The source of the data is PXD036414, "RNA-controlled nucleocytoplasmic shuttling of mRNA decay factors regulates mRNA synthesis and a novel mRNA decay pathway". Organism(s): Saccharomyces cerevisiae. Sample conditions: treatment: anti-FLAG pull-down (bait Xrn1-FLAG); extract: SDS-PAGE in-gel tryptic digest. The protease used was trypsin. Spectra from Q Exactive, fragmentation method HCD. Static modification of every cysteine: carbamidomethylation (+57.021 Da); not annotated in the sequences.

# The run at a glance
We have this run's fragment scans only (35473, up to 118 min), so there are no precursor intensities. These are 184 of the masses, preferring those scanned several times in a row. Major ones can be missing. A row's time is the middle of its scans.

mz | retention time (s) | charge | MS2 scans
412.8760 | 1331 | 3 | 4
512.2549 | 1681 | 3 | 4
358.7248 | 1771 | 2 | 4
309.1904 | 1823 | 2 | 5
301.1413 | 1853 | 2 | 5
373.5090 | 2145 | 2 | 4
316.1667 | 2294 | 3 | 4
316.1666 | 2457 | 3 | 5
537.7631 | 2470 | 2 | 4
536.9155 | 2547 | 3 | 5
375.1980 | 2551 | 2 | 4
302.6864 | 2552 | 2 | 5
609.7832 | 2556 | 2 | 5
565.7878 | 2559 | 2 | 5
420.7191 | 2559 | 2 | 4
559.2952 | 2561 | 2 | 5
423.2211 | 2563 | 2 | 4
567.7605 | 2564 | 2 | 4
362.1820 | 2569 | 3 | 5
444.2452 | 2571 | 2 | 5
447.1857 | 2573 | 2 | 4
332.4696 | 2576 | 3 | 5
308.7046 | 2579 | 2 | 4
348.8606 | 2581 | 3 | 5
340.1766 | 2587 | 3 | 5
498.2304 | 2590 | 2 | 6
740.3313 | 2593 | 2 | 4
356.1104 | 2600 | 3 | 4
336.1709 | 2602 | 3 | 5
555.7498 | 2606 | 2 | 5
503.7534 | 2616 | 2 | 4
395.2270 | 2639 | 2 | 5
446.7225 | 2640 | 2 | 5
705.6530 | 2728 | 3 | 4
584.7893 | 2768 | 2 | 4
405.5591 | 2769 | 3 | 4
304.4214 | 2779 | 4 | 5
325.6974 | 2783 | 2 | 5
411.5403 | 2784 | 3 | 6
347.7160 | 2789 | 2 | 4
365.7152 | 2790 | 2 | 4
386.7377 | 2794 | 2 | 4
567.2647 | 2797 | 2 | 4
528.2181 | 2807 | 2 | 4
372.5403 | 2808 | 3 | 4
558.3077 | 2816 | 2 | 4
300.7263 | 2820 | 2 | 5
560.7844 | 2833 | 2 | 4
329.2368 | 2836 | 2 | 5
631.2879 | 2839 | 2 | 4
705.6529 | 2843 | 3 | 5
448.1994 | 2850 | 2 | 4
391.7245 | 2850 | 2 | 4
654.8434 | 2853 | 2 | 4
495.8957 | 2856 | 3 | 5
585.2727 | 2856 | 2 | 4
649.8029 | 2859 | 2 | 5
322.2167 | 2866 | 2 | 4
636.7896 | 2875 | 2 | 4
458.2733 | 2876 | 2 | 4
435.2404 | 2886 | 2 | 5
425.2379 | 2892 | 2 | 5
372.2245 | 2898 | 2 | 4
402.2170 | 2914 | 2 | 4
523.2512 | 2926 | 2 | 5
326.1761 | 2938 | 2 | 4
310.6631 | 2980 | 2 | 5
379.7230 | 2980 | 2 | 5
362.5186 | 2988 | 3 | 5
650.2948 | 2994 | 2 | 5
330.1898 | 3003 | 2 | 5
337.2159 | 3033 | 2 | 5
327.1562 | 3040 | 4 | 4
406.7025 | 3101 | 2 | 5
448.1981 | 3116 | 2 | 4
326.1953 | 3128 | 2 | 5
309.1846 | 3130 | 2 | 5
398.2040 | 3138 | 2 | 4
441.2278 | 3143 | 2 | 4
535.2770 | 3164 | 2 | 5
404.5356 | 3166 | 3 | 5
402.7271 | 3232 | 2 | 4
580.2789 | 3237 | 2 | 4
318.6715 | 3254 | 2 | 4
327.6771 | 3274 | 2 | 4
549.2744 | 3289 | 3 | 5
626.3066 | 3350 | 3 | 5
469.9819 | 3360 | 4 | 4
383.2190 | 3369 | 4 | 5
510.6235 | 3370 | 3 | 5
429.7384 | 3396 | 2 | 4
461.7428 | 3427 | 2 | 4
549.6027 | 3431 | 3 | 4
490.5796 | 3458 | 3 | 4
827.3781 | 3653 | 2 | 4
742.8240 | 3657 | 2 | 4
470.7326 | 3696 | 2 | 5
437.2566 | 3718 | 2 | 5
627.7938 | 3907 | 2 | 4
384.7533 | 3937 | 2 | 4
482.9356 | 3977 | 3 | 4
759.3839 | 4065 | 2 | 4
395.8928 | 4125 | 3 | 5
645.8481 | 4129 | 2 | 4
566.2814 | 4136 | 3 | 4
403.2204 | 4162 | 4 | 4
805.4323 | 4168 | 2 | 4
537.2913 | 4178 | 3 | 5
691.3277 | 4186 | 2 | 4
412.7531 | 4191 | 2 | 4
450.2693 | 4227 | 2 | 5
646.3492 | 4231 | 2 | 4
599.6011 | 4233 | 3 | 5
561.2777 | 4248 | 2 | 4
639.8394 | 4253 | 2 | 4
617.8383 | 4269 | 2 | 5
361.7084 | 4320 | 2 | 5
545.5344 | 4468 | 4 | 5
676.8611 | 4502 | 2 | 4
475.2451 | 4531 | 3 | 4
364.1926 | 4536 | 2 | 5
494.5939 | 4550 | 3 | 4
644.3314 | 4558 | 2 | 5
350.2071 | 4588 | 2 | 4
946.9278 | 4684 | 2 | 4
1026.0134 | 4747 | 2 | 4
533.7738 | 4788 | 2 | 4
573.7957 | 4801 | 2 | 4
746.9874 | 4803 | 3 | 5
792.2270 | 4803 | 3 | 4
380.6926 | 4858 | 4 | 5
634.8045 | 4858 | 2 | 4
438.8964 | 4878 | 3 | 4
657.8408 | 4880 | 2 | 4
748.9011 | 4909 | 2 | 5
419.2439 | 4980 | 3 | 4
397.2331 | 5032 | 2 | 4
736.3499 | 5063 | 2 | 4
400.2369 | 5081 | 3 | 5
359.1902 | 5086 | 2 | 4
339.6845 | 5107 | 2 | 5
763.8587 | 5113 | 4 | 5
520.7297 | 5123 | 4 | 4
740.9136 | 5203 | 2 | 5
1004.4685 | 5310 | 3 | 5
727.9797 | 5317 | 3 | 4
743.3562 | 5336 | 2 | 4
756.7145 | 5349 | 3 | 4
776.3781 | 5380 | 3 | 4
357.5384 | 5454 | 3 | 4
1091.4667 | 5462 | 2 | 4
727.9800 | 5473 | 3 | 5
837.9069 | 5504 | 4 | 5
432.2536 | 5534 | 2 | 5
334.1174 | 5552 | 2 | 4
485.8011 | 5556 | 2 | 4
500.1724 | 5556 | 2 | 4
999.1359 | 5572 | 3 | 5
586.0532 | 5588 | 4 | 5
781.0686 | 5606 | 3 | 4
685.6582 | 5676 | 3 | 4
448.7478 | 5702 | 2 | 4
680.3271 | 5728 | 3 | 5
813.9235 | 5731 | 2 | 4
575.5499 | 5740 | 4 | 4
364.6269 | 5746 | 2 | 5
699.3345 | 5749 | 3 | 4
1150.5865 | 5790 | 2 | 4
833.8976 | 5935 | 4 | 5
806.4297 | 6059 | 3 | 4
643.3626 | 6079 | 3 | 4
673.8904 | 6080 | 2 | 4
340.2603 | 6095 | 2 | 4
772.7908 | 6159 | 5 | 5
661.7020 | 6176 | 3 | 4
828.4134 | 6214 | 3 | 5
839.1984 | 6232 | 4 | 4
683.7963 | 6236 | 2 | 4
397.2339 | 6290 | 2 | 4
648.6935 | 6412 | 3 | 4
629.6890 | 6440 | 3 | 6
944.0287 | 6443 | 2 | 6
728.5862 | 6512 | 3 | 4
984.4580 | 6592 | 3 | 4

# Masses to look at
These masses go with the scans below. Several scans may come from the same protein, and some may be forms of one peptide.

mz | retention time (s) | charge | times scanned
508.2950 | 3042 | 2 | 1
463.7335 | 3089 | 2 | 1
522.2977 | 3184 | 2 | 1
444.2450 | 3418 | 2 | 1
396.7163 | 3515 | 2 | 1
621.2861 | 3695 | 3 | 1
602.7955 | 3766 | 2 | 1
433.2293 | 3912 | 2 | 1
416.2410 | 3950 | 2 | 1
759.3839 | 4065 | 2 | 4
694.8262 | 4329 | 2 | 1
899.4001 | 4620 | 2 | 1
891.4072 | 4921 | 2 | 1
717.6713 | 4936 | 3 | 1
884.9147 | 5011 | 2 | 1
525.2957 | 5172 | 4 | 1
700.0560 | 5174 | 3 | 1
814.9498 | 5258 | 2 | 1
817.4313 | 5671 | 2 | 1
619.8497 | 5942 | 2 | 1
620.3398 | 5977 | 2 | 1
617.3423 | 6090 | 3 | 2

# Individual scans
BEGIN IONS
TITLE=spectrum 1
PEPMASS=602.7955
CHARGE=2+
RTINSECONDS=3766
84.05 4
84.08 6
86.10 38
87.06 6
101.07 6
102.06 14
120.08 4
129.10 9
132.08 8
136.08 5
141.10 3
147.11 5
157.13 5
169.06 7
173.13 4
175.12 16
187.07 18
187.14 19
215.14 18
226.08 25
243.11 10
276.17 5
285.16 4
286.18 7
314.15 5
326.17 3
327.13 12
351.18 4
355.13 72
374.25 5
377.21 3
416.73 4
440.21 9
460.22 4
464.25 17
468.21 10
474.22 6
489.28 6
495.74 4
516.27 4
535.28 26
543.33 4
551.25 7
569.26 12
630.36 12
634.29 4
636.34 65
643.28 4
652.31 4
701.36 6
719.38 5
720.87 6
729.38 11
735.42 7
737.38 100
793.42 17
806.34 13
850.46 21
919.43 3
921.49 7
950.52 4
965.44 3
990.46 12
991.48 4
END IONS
Proposed sequence: AN(-17.03)GEITTASTTR
Match confidence: 70%
Protein: Ribosome biogenesis protein BMS1 (BMS1, Q08965), if the peptide is right
Fragment ions:
E-H2O immonium	84.05
L/I immonium	86.10
E immonium	102.06
b2	169.06
y1	175.12
int(GE)	187.07
int(IT-CO)	187.14
int(IT)	215.14
b3	226.08
y2	276.17
a4	327.13
b4	355.13
y3	377.21
y8-H2O(2+)	416.73
a5	440.21
y4	464.25
b5	468.21
y5	535.28
b6	569.26
y6	636.34
y7	737.38
y8	850.46

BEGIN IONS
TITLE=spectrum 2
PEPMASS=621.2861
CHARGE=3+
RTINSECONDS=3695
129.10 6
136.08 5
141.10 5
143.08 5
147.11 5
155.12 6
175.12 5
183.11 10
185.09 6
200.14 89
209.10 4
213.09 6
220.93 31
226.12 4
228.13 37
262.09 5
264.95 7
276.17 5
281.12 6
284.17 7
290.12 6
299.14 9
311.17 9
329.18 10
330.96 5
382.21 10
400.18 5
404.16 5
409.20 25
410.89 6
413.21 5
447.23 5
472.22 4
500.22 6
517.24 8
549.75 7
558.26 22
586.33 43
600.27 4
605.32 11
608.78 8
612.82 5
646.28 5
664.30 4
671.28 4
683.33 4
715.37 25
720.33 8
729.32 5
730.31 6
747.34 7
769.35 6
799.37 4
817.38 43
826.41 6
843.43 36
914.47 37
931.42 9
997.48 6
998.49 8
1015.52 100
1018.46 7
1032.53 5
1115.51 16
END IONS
Proposed sequence: AAM(+15.99)NLETPSNPDSAYHK
Match confidence: 99%
Protein: Ribosome biogenesis protein BMS1 (BMS1, Q08965)
Fragment ions:
y1-H2O	129.10
Y immonium	136.08
b2	143.08
y1	147.11
b3-CH4SO	226.12
int(PSN-H2O)	281.12
y2	284.17
b3	290.12
int(PSN)	299.14
y7-H2O(2+)	400.18
b4	404.16
y7(2+)	409.20
y3	447.23
b5-NH3	500.22
b5	517.24
y10-NH3(2+)	549.75
y10(2+)	558.26
y11-NH3(2+)	600.27
y11(2+)	608.78
b6	646.28
y12-H2O(2+)	664.30
int(PDSAYH)	671.28
y6	720.33
b7-H2O	729.32
b7-NH3	730.31
b7	747.34
y7-H2O	799.37
y7	817.38
b9	931.42
y9	1018.46
y10	1115.51

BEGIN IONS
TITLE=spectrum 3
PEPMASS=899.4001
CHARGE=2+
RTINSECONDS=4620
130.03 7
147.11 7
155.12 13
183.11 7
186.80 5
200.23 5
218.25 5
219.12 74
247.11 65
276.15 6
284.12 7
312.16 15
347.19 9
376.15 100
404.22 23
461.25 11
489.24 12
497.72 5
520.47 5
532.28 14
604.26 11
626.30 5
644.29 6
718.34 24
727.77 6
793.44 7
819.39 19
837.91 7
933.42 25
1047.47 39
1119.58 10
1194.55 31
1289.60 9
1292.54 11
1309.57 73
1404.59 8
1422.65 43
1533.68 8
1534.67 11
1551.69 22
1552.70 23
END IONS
Proposed sequence: M(+15.99)VEIDFNNTGEQGAEK
Match confidence: 99%
Protein: Ribosome biogenesis protein BMS1 (BMS1, Q08965)
Fragment ions:
y1	147.11
b2-CH4SO	183.11
a2	219.12
b2	247.11
y2	276.15
b3-CH4SO	312.16
y3	347.19
b3	376.15
y4	404.22
a4	461.25
b4	489.24
y5	532.28
b5	604.26
y6-NH3	644.29
y7	718.34
y8	819.39
y9	933.42
y10	1047.47
y11	1194.55
y12-NH3	1292.54
y12	1309.57
y13	1422.65
y14-H2O	1533.68
y14-NH3	1534.67
y14	1551.69
y14 M+1	1552.70

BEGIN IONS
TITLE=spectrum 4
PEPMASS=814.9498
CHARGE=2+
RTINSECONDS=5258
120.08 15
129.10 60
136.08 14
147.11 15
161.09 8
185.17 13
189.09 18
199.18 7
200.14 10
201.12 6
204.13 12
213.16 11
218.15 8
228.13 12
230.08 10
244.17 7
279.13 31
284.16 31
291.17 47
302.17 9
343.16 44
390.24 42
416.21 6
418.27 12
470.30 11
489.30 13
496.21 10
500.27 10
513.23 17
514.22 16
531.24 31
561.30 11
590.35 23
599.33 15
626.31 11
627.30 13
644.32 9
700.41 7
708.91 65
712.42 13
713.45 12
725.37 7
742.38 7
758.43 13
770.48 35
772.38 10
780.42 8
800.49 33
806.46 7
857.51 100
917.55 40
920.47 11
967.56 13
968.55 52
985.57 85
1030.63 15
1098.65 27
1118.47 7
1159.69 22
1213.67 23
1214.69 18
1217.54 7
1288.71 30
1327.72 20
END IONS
Proposed sequence: STLNDIQGPITVVSGK
Match confidence: 99%
Protein: Ribosome biogenesis protein BMS1 (BMS1, Q08965)
Fragment ions:
y1-H2O	129.10
y1	147.11
a2	161.09
b2	189.09
int(LN-CO)	200.14
int(TV)	201.12
y2	204.13
int(LN)	228.13
int(ND)	230.08
b3-H2O	284.16
y3	291.17
b3	302.17
int(LND)	343.16
y4	390.24
b4	416.21
y5	489.30
b5-H2O	513.23
b5-NH3	514.22
b5	531.24
y6	590.35
b6-H2O	626.31
b6-NH3	627.30
b6	644.32
b7	772.38
y8	800.49
y9	857.51
y10-H2O	967.56
y10-NH3	968.55
y10	985.57
y11	1098.65
y13	1327.72

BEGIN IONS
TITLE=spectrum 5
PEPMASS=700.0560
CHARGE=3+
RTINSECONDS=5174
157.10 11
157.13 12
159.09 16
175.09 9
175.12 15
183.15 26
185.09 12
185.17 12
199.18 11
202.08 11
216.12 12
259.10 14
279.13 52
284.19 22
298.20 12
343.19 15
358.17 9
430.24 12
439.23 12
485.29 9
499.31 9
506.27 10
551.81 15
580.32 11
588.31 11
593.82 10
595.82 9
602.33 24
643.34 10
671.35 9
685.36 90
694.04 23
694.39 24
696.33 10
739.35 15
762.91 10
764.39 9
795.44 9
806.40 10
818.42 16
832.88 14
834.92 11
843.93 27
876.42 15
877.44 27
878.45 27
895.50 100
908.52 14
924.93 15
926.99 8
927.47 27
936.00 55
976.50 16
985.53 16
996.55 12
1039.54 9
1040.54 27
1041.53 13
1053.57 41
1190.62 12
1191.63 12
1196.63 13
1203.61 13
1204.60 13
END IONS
Proposed sequence: KVAIYGYLHGTPLPSAPGTR
Match confidence: 99%
Protein: Ribosome biogenesis protein BMS1 (BMS1, Q08965)
Fragment ions:
int(PS-CO)	157.10
y1	175.12
int(PS)	185.09
y7(2+)	343.19
y4	430.24
b10(2+)	551.81
y6	588.31
b11-NH3(2+)	593.82
y12(2+)	595.82
b11(2+)	602.33
y7	685.36
p-H2O(3+)	694.04
p-NH3(3+)	694.39
b7	795.44
y16-H2O(2+)	834.92
y16(2+)	843.93
y9	895.50
b8	908.52
y18-H2O(2+)	926.99
y18(2+)	936.00
y19(2+)	985.53
y10	996.55
y11	1053.57
y12	1190.62

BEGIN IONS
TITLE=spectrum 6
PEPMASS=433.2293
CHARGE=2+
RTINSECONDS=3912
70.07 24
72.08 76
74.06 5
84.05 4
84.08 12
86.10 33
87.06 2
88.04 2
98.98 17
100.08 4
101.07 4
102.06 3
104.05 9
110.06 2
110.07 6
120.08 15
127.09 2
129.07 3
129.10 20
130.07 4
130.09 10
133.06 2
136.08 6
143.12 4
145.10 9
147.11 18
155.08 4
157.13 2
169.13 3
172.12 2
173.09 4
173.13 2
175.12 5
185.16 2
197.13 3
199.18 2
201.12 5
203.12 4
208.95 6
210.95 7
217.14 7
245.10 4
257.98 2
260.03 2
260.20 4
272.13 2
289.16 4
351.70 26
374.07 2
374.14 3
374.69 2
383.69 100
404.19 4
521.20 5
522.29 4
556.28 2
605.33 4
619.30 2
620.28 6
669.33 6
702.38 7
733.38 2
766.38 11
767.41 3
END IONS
Proposed sequence: VPM(+15.99)EFVK
Match confidence: 99%
Protein: Ribosome biogenesis protein BMS1 (BMS1, Q08965)
Fragment ions:
P immonium	70.07
V immonium	72.08
E-H2O immonium	84.05
K-NH3 immonium	84.08
E immonium	102.06
M immonium	104.05
F immonium	120.08
y1-H2O	129.10
y1-NH3	130.09
y1	147.11
a2	169.13
b2	197.13
int(PM(+15.99))	245.10
y6-CH4SO(2+)	351.70
int(PM(+15.99)E)	374.14
y6-H2O(2+)	374.69
y6(2+)	383.69
int(PM(+15.99)EF)	521.20
y4	522.29
b5-CH4SO	556.28
y5-CH4SO	605.33
y5	669.33
y6-CH4SO	702.38
y6	766.38

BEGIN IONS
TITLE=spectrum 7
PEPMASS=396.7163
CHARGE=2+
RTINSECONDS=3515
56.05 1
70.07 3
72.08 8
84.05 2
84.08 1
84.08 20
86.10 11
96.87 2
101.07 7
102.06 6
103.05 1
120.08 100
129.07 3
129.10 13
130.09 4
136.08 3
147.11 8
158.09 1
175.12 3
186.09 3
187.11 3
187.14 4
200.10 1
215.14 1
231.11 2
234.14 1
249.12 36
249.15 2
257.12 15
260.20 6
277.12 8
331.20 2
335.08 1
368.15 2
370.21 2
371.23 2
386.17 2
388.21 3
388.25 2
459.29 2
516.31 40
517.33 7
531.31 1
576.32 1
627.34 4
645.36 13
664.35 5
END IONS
Proposed sequence: FEGAQIK
Match confidence: 99%
Protein: Ribosome biogenesis protein BMS1 (BMS1, Q08965)
Fragment ions:
E-H2O immonium	84.05
K-NH3 immonium	84.08
L/I immonium	86.10
Q immonium	101.07
E immonium	102.06
F immonium	120.08
int(GA)	129.07
y1-H2O	129.10
y1-NH3	130.09
y1	147.11
int(AQ)	200.10
a2	249.12
int(GAQ)	257.12
y2	260.20
b2	277.12
int(GAQI)	370.21
y3-NH3	371.23
int(EGAQ)	386.17
y3	388.25
y4	459.29
y5	516.31
y6-H2O	627.34
y6	645.36

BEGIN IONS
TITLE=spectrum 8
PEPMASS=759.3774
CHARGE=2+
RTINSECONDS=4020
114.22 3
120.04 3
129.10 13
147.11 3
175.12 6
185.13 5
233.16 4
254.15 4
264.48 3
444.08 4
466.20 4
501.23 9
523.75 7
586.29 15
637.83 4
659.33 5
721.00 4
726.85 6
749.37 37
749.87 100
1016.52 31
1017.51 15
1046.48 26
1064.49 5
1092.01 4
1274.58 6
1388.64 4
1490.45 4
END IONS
Proposed sequence: KNEEPSFVPGQER picked at isotope +1
Match confidence: 90%
Protein: Ribosome biogenesis protein BMS1 (BMS1, Q08965)
Fragment ions:
y1	175.12
int(VPG)	254.15
b4	501.23
y5	586.29
p-H2O(2+)	749.87
y9	1016.52
y11	1274.58
y12	1388.64

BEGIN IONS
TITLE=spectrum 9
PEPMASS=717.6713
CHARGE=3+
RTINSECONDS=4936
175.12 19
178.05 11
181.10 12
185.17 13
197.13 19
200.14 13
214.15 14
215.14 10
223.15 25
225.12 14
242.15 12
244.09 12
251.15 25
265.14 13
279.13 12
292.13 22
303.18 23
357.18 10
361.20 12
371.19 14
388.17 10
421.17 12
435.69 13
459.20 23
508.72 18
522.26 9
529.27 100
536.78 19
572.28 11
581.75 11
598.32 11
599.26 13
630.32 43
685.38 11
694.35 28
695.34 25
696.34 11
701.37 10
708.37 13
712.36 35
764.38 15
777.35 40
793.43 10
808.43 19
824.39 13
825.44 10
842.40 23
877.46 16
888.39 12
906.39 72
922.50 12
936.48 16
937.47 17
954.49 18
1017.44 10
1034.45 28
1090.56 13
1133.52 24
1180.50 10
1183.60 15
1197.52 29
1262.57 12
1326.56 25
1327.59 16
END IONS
Proposed sequence: QLEINNIEYQEM(+15.99)TPEQR
Match confidence: 99%
Protein: Ribosome biogenesis protein BMS1 (BMS1, Q08965)
Fragment ions:
y1	175.12
a2	214.15
b2-NH3	225.12
b2	242.15
y4(2+)	265.14
int(YQ)	292.13
y2	303.18
int(EIN)	357.18
b3	371.19
int(EYQ)	421.17
y8-H2O(2+)	508.72
y4	529.27
b5	598.32
y9(2+)	599.26
y5	630.32
b6-H2O	694.35
b6-NH3	695.34
p-CH4SO(3+)	696.34
b6	712.36
y6	777.35
b7-NH3	808.43
b7	825.44
y7-CH4SO	842.40
y7-H2O	888.39
y7	906.39
b8-H2O	936.48
b8-NH3	937.47
b8	954.49
y8-NH3	1017.44
y8	1034.45
y9-CH4SO	1133.52
y9-NH3	1180.50
y9	1197.52
y10-CH4SO	1262.57
y10	1326.56

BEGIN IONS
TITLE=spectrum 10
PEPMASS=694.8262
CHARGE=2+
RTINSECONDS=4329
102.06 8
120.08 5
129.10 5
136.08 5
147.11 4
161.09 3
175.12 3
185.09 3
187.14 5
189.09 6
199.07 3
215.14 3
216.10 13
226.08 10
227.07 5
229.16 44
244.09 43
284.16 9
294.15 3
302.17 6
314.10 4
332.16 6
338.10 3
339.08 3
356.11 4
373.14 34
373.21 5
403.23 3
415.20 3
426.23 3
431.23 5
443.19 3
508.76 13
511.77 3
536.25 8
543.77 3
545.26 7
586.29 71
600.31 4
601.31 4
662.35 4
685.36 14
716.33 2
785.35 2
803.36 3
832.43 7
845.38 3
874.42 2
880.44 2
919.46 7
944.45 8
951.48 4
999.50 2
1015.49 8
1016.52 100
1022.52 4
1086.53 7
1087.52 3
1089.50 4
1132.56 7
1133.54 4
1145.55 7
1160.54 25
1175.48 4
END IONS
Proposed sequence: NEEPSFVPGQER
Match confidence: 99%
Protein: Ribosome biogenesis protein BMS1 (BMS1, Q08965)
Fragment ions:
E immonium	102.06
F immonium	120.08
y1	175.12
int(PS)	185.09
a2	216.10
b2-H2O	226.08
b2-NH3	227.07
b2	244.09
int(PSF)	332.16
b3-NH3	356.11
b3	373.14
int(PSFV)	431.23
y9(2+)	508.76
y5	586.29
y6	685.36
b7-H2O	785.35
b7	803.36
y7	832.43
y8	919.46
y9-NH3	999.50
y9	1016.52
y10	1145.55

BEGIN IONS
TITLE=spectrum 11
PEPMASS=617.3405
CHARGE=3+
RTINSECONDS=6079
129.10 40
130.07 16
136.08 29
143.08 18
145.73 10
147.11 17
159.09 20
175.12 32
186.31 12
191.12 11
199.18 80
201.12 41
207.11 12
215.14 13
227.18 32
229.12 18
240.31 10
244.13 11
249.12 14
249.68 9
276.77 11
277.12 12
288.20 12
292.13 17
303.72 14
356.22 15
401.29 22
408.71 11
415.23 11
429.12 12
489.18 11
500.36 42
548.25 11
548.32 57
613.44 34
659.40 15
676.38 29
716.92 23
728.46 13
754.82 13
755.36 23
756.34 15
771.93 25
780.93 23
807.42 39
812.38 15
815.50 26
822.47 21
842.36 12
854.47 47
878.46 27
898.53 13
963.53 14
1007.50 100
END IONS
Proposed sequence: AAFEDKILM(+15.99)SDIVILR
Match confidence: 99%
Protein: Ribosome biogenesis protein BMS1 (BMS1, Q08965)
Fragment ions:
b2	143.08
y1	175.12
y2	288.20
y6-NH3(2+)	356.22
y3	401.29
y4	500.36
y5	613.44
y6	728.46
y13-H2O(2+)	771.93
y13(2+)	780.93
y7	815.50
y14-CH4SO(2+)	822.47
y14(2+)	854.47

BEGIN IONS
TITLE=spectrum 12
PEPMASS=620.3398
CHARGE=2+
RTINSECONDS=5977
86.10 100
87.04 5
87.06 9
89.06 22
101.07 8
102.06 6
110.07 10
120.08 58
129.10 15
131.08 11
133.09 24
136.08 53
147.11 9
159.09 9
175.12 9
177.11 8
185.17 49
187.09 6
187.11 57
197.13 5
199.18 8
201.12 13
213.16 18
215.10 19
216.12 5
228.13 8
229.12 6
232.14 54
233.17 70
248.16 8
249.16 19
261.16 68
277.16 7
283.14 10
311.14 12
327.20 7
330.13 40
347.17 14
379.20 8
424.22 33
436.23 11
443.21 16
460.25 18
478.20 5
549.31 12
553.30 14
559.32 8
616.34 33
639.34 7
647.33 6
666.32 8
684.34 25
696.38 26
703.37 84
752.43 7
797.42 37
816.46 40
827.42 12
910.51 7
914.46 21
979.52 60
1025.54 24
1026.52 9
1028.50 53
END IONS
Proposed sequence: LFYLSGVIN(+0.98)GR
Match confidence: 99%
Protein: Ribosome biogenesis protein BMS1 (BMS1, Q08965)
Fragment ions:
L/I immonium	86.10
F immonium	120.08
Y immonium	136.08
y1	175.12
int(VI-CO)	185.17
int(LS)	201.12
int(VI)	213.16
int(IN(+0.98))	229.12
y2	232.14
a2	233.17
int(YL-CO)	249.16
b2	261.16
int(YL)	277.16
int(FY-CO)	283.14
int(FY)	311.14
y3	347.17
b3	424.22
y4	460.25
y5	559.32
y6	616.34
y7	703.37
y8	816.46
y9	979.52

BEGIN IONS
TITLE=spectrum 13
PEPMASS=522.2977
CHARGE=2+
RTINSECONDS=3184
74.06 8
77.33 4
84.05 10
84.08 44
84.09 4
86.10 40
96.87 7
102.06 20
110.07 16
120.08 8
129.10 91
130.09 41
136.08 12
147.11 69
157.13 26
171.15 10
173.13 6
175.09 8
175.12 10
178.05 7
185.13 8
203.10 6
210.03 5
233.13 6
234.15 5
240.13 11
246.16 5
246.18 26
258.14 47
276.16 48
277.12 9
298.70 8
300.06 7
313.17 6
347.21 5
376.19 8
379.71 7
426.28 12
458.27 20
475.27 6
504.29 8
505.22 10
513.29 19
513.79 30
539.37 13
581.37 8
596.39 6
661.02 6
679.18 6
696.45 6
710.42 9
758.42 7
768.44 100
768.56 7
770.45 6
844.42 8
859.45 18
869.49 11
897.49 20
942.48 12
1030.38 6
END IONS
Proposed sequence: RAVVLGGDEK
Match confidence: 98%
Protein: Ribosome biogenesis protein BMS1 (BMS1, Q08965)
Fragment ions:
E-H2O immonium	84.05
K-NH3 immonium	84.08
L/I immonium	86.10
E immonium	102.06
y1-H2O	129.10
y1-NH3	130.09
y1	147.11
y2-H2O	258.14
y2	276.16
b6(2+)	298.70
b4	426.28
y5	505.22
p-H2O(2+)	513.29
p-NH3(2+)	513.79
b5	539.37
b6	596.39
b8	768.44
y9-H2O	869.49
b9	897.49

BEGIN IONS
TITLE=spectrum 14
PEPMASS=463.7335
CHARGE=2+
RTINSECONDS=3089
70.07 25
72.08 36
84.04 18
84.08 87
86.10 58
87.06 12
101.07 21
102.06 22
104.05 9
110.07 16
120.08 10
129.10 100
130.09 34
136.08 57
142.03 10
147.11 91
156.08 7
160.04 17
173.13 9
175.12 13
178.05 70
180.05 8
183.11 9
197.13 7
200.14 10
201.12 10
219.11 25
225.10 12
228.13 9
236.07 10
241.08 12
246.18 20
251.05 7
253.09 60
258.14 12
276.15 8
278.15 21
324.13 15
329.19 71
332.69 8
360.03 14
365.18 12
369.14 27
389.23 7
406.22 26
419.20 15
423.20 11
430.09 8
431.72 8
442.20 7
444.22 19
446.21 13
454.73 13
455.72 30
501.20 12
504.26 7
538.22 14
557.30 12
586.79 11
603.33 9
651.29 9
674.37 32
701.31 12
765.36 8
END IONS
Proposed sequence: DHAVDLEK
Match confidence: 99%
Protein: Ribosome biogenesis protein BMS1 (BMS1, Q08965)
Fragment ions:
V immonium	72.08
E-H2O immonium	84.04
K-NH3 immonium	84.08
L/I immonium	86.10
E immonium	102.06
H immonium	110.07
y1-H2O	129.10
y1-NH3	130.09
y1	147.11
a2	225.10
b2	253.09
y2-H2O	258.14
y2	276.15
b3	324.13
y3	389.23
y7(2+)	406.22
b4	423.20
p-H2O(2+)	454.73
y4	504.26
b5	538.22
y5	603.33
y6	674.37

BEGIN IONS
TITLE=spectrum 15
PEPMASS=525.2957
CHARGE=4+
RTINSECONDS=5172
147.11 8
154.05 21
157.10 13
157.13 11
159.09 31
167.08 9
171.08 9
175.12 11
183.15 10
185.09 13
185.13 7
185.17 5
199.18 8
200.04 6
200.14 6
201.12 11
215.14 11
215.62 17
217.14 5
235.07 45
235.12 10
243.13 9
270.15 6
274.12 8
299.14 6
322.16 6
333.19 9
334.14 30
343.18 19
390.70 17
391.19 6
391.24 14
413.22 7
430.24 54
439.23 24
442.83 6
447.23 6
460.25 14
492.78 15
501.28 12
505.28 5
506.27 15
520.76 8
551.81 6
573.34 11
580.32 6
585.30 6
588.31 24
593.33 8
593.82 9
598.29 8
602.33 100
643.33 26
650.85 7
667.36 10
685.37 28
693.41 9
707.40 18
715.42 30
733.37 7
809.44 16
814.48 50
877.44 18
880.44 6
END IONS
The same neutral mass as scan 5, at another charge and at about the same time. The peaks in common include that scan's b10(2+), b11(2+), y1, y4, y6, y7 and y7(2+).
Proposed sequence: KVAIYGYLHGTPLPSAPGTR
Match confidence: 90%
Protein: Ribosome biogenesis protein BMS1 (BMS1, Q08965)
Fragment ions:
y1	175.12
y4(2+)	215.62
y3	333.19
y7(2+)	343.18
y4-NH3	413.22
y4	430.24
y5	501.28
b10(2+)	551.81
y6	588.31
b11-H2O(2+)	593.33
b11-NH3(2+)	593.82
b11(2+)	602.33
b12(2+)	650.85
y7-H2O	667.36
y7	685.37
b13(2+)	707.40

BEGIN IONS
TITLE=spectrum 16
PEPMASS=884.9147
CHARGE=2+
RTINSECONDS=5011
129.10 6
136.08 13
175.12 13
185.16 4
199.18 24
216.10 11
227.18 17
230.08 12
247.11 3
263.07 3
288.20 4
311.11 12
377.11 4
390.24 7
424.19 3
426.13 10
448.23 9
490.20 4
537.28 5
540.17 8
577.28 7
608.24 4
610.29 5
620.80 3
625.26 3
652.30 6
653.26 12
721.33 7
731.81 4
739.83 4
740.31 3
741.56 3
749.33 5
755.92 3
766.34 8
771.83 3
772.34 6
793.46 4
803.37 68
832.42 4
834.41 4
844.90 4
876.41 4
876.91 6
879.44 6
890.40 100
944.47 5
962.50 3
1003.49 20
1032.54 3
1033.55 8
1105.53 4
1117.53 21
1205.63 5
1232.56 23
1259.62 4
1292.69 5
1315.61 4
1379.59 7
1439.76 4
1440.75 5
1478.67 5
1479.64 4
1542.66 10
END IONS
Proposed sequence: LIYM(+15.99)DNISPEECIR
Match confidence: 99%
Protein: Ribosome biogenesis protein BMS1 (BMS1, Q08965)
Fragment ions:
Y immonium	136.08
y1	175.12
a2	199.18
b2	227.18
int(M(+15.99)D)	263.07
y2	288.20
int(YM(+15.99))	311.11
int(M(+15.99)DN)	377.11
b3	390.24
int(IYM(+15.99))	424.19
int(YM(+15.99)D)	426.13
y3	448.23
b4	537.28
int(YM(+15.99)DN)	540.17
y4	577.28
b5	652.30
y12-CH4SO(2+)	739.83
b6-NH3	749.33
b6	766.34
y12(2+)	771.83
y6	803.37
p-NH3(2+)	876.41
p-NH3(2+) M+1	876.91
b7	879.44
y7	890.40
y8	1003.49
y9	1117.53
y10	1232.56
y11	1379.59
y12	1542.66

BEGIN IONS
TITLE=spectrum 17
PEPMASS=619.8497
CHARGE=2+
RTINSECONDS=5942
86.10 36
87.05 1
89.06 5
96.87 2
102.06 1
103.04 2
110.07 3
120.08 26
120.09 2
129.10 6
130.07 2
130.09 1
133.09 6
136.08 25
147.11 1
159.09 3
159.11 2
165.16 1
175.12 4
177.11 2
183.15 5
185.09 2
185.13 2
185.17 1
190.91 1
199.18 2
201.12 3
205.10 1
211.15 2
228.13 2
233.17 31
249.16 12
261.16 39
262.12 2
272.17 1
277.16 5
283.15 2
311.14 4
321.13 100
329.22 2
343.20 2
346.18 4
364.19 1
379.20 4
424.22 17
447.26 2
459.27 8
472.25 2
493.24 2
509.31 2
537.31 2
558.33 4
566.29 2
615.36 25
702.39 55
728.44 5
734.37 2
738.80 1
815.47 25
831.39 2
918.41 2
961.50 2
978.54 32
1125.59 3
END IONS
Relative to scan 12, this peptide measures about 0.98 Da lighter. The peaks in common include scan 12's b2, b3 and y1. Shifted by that mass: scan 12's y3 to 346.18, y4 to 459.27, y5 to 558.33, y6 to 615.36, y7 to 702.39.
Proposed sequence: LFYLSGVINGR
Match confidence: 99%
Protein: Ribosome biogenesis protein BMS1 (BMS1, Q08965)
Fragment ions:
L/I immonium	86.10
F immonium	120.08
Y immonium	136.08
y1	175.12
int(LS)	201.12
int(IN)	228.13
a2	233.17
int(YL-CO)	249.16
b2	261.16
int(YL)	277.16
int(FY-CO)	283.15
int(FY)	311.14
y3	346.18
int(YLS)	364.19
b3	424.22
y4	459.27
a4	509.31
b4	537.31
y5	558.33
y6	615.36
y7	702.39
y8	815.47
y9	978.54

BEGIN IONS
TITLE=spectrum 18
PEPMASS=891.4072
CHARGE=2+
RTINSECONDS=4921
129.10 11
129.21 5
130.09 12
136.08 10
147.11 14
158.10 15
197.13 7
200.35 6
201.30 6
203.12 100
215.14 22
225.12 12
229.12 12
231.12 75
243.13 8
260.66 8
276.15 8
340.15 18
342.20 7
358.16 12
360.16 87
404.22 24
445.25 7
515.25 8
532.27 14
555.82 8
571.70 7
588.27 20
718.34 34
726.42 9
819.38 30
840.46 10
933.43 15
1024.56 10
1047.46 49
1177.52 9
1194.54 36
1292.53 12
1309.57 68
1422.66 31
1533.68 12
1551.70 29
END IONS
Relative to scan 3, the neutral mass is about 15.99 Da lighter. Shared peaks include that scan's y7, y8, y9, y10, y11, y12, y13 and y14. Shifted by that mass: that scan's b3 to 360.16, b5 to 588.27.
Proposed sequence: MVEIDFNNTGEQGAEK
Match confidence: 99%
Protein: Ribosome biogenesis protein BMS1 (BMS1, Q08965)
Fragment ions:
y1-H2O	129.10
y1-NH3	130.09
y1	147.11
a2	203.12
int(EI-CO)	215.14
int(EI-H2O)	225.12
int(VE)	229.12
b2	231.12
int(EI)	243.13
y2	276.15
int(EID-H2O)	340.15
int(EID)	358.16
b3	360.16
y4	404.22
y5-NH3	515.25
y5	532.27
b5	588.27
y7	718.34
y8	819.38
y9	933.43
y10	1047.46
y11-NH3	1177.52
y11	1194.54
y12-NH3	1292.53
y12	1309.57
y13	1422.66
y14-H2O	1533.68
y14	1551.70

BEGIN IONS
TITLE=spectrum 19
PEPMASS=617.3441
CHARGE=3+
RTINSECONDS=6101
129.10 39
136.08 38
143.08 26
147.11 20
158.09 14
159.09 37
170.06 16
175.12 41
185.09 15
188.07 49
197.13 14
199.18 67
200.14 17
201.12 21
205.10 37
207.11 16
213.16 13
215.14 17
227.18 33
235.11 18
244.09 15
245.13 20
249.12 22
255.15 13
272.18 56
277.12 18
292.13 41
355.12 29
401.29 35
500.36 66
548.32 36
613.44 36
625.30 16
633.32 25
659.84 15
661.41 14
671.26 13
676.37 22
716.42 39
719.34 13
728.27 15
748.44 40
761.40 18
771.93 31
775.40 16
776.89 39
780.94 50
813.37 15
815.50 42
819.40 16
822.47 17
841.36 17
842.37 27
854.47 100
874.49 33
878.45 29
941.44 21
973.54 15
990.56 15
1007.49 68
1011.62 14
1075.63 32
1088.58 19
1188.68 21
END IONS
The same precursor as scan 11 and at about the same time. Shared peaks include that scan's b2, y1, y3, y4, y5, y7, y13(2+) and y14(2+).
Proposed sequence: AAFEDKILM(+15.99)SDIVILR
Match confidence: 99%
Protein: Ribosome biogenesis protein BMS1 (BMS1, Q08965)
Fragment ions:
b2	143.08
y1-NH3	158.09
y1	175.12
y3	401.29
y4	500.36
y5	613.44
y12(2+)	716.42
y13-H2O(2+)	771.93
b7	775.40
y13(2+)	780.94
y7	815.50
y14-CH4SO(2+)	822.47
y14(2+)	854.47
y9-CH4SO	1011.62
y9	1075.63

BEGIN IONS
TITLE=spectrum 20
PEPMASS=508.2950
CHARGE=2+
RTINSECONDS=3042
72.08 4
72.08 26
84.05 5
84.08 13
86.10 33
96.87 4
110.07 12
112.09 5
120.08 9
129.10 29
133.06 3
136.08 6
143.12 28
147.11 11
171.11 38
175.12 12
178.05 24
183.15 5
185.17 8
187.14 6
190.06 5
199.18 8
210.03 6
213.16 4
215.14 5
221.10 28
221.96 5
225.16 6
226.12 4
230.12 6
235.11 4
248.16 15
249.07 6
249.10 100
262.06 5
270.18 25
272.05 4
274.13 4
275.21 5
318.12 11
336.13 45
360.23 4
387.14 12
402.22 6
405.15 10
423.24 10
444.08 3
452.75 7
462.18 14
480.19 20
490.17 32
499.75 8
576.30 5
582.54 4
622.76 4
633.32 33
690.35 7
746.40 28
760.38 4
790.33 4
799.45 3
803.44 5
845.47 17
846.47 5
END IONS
Proposed sequence: AVVLGGDEKK
Match confidence: 99%
Protein: Ribosome biogenesis protein BMS1 (BMS1, Q08965)
Fragment ions:
V immonium	72.08
E-H2O immonium	84.05
K-NH3 immonium	84.08
L/I immonium	86.10
y1-H2O	129.10
a2	143.12
y1	147.11
b2	171.11
b3	270.18
y2	275.21
y8(2+)	423.24
y5	576.30
y6	633.32
y7	746.40
y8	845.47

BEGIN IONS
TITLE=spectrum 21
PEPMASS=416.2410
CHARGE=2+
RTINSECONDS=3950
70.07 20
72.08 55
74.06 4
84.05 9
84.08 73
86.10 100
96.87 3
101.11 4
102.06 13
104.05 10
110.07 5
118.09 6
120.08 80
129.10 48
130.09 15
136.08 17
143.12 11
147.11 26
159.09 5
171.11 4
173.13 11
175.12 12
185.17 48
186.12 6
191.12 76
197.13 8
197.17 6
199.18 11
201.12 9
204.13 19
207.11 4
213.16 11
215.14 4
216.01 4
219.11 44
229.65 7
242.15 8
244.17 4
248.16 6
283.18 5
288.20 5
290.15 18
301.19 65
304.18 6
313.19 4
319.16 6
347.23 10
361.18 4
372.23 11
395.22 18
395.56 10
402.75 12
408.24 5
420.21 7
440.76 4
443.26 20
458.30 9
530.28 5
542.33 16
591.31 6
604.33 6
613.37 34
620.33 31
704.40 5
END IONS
Proposed sequence: AFAVAAPGK
Match confidence: 99%
Protein: Ribosome biogenesis protein BMS1 (BMS1, Q08965)
Fragment ions:
P immonium	70.07
V immonium	72.08
K-NH3 immonium	84.08
K immonium	101.11
F immonium	120.08
y1-H2O	129.10
y1-NH3	130.09
int(AV-CO)	143.12
y1	147.11
int(AV)	171.11
y2-H2O	186.12
a2	191.12
y2	204.13
b2	219.11
int(AVA)	242.15
y3-H2O	283.18
b3	290.15
y3	301.19
int(AVAA)	313.19
y4	372.23
y5	443.26
y6	542.33
y7	613.37

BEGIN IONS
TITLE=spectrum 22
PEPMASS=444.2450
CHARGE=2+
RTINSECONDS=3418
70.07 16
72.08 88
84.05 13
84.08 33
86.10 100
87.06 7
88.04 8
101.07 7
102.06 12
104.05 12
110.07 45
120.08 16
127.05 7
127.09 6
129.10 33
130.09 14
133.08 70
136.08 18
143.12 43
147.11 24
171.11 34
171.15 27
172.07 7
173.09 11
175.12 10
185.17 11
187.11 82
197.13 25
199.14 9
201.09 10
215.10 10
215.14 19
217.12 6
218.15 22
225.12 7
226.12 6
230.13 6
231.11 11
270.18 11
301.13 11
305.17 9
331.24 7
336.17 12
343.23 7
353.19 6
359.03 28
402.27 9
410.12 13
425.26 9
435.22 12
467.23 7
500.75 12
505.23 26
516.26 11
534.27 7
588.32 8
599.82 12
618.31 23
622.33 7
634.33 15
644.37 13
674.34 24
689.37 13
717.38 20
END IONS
Compared with scan 20, this peptide measures about 128.10 Da lighter. The peaks in common include that scan's b2, b3 and y1. Moved by the same mass: that scan's y6 to 505.23 (y5 here), y7 to 618.31 (y6 here), y8 to 717.38 (y7 here).
Proposed sequence: AVVLGGDEK
Match confidence: 98%
Protein: Ribosome biogenesis protein BMS1 (BMS1, Q08965)
Fragment ions:
V immonium	72.08
E-H2O immonium	84.05
K-NH3 immonium	84.08
L/I immonium	86.10
D immonium	88.04
E immonium	102.06
y1-H2O	129.10
y1-NH3	130.09
a2	143.12
y1	147.11
b2	171.11
b3	270.18
y5	505.23
y6	618.31
y7	717.38

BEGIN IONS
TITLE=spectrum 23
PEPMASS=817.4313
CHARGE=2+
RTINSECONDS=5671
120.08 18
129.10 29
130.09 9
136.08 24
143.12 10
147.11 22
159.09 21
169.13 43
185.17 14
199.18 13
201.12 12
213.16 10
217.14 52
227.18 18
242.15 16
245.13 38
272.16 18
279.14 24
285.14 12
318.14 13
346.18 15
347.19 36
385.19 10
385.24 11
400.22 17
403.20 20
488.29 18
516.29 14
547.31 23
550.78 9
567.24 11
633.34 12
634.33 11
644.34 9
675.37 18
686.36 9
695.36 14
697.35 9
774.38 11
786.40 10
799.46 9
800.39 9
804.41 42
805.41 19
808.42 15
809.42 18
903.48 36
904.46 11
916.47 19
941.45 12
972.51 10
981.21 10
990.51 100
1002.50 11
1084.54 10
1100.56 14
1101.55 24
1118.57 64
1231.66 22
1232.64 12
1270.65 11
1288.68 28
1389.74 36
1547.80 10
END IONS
Proposed sequence: LMTGLQSVEQSIAEK
Match confidence: 99%
Protein: Ribosome biogenesis protein BMS1 (BMS1, Q08965)
Fragment ions:
y1-H2O	129.10
y1-NH3	130.09
y1	147.11
int(SI)	201.12
a2	217.14
int(LQ)	242.15
b2	245.13
int(TGL)	272.16
b3	346.18
y3	347.19
b4-H2O	385.19
int(TGLQ)	400.22
b4	403.20
a5	488.29
b5	516.29
y5	547.31
y10-H2O(2+)	550.78
b6	644.34
y6	675.37
y13-H2O(2+)	686.36
y13(2+)	695.36
y7-H2O	786.40
y7	804.41
p-H2O(2+)	808.42
y8	903.48
y9-H2O	972.51
y9	990.51
y10-H2O	1100.56
y10-NH3	1101.55
y10	1118.57
y11	1231.66
b12-NH3	1270.65
y12	1288.68
y13	1389.74

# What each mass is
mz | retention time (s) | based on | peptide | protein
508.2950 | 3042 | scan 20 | AVVLGGDEKK | BMS1
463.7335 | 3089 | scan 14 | DHAVDLEK | BMS1
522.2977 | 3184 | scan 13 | RAVVLGGDEK | BMS1
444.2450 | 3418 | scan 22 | AVVLGGDEK | BMS1
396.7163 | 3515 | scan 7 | FEGAQIK | BMS1
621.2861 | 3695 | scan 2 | AAM(+15.99)NLETPSNPDSAYHK | BMS1
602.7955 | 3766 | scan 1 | AN(-17.03)GEITTASTTR (uncertain) | BMS1, if the peptide is right
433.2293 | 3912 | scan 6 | VPM(+15.99)EFVK | BMS1
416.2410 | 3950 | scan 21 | AFAVAAPGK | BMS1
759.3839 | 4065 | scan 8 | KNEEPSFVPGQER picked at isotope +1 | BMS1
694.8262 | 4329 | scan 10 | NEEPSFVPGQER | BMS1
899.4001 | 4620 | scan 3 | M(+15.99)VEIDFNNTGEQGAEK | BMS1
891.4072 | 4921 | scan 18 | MVEIDFNNTGEQGAEK | BMS1
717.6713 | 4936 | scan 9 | QLEINNIEYQEM(+15.99)TPEQR | BMS1
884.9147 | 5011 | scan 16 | LIYM(+15.99)DNISPEECIR | BMS1
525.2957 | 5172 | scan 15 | KVAIYGYLHGTPLPSAPGTR | BMS1
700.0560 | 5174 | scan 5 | KVAIYGYLHGTPLPSAPGTR | BMS1
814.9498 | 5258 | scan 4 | STLNDIQGPITVVSGK | BMS1
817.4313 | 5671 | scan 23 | LMTGLQSVEQSIAEK | BMS1
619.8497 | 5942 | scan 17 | LFYLSGVINGR | BMS1
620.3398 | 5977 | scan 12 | LFYLSGVIN(+0.98)GR | BMS1
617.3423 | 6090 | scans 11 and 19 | AAFEDKILM(+15.99)SDIVILR | BMS1

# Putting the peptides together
- Scans 2, 3, 4, 5, 6, 7, 8, 9, 10, 11, 12, 13, 14, 15, 16, 17, 18, 19, 20, 21, 22 and 23: 18 peptides of Ribosome biogenesis protein BMS1 (BMS1, Q08965). These scans cover residues 30-38, 96-111, 204-214, 268-287, 378-390, 396-410, 496-511, 552-565, 603-610, 761-777, 796-802, 961-967, 989-1004, 1040-1056 and 1098-1108 of its 1183 residues. Scan 1 may belong here too.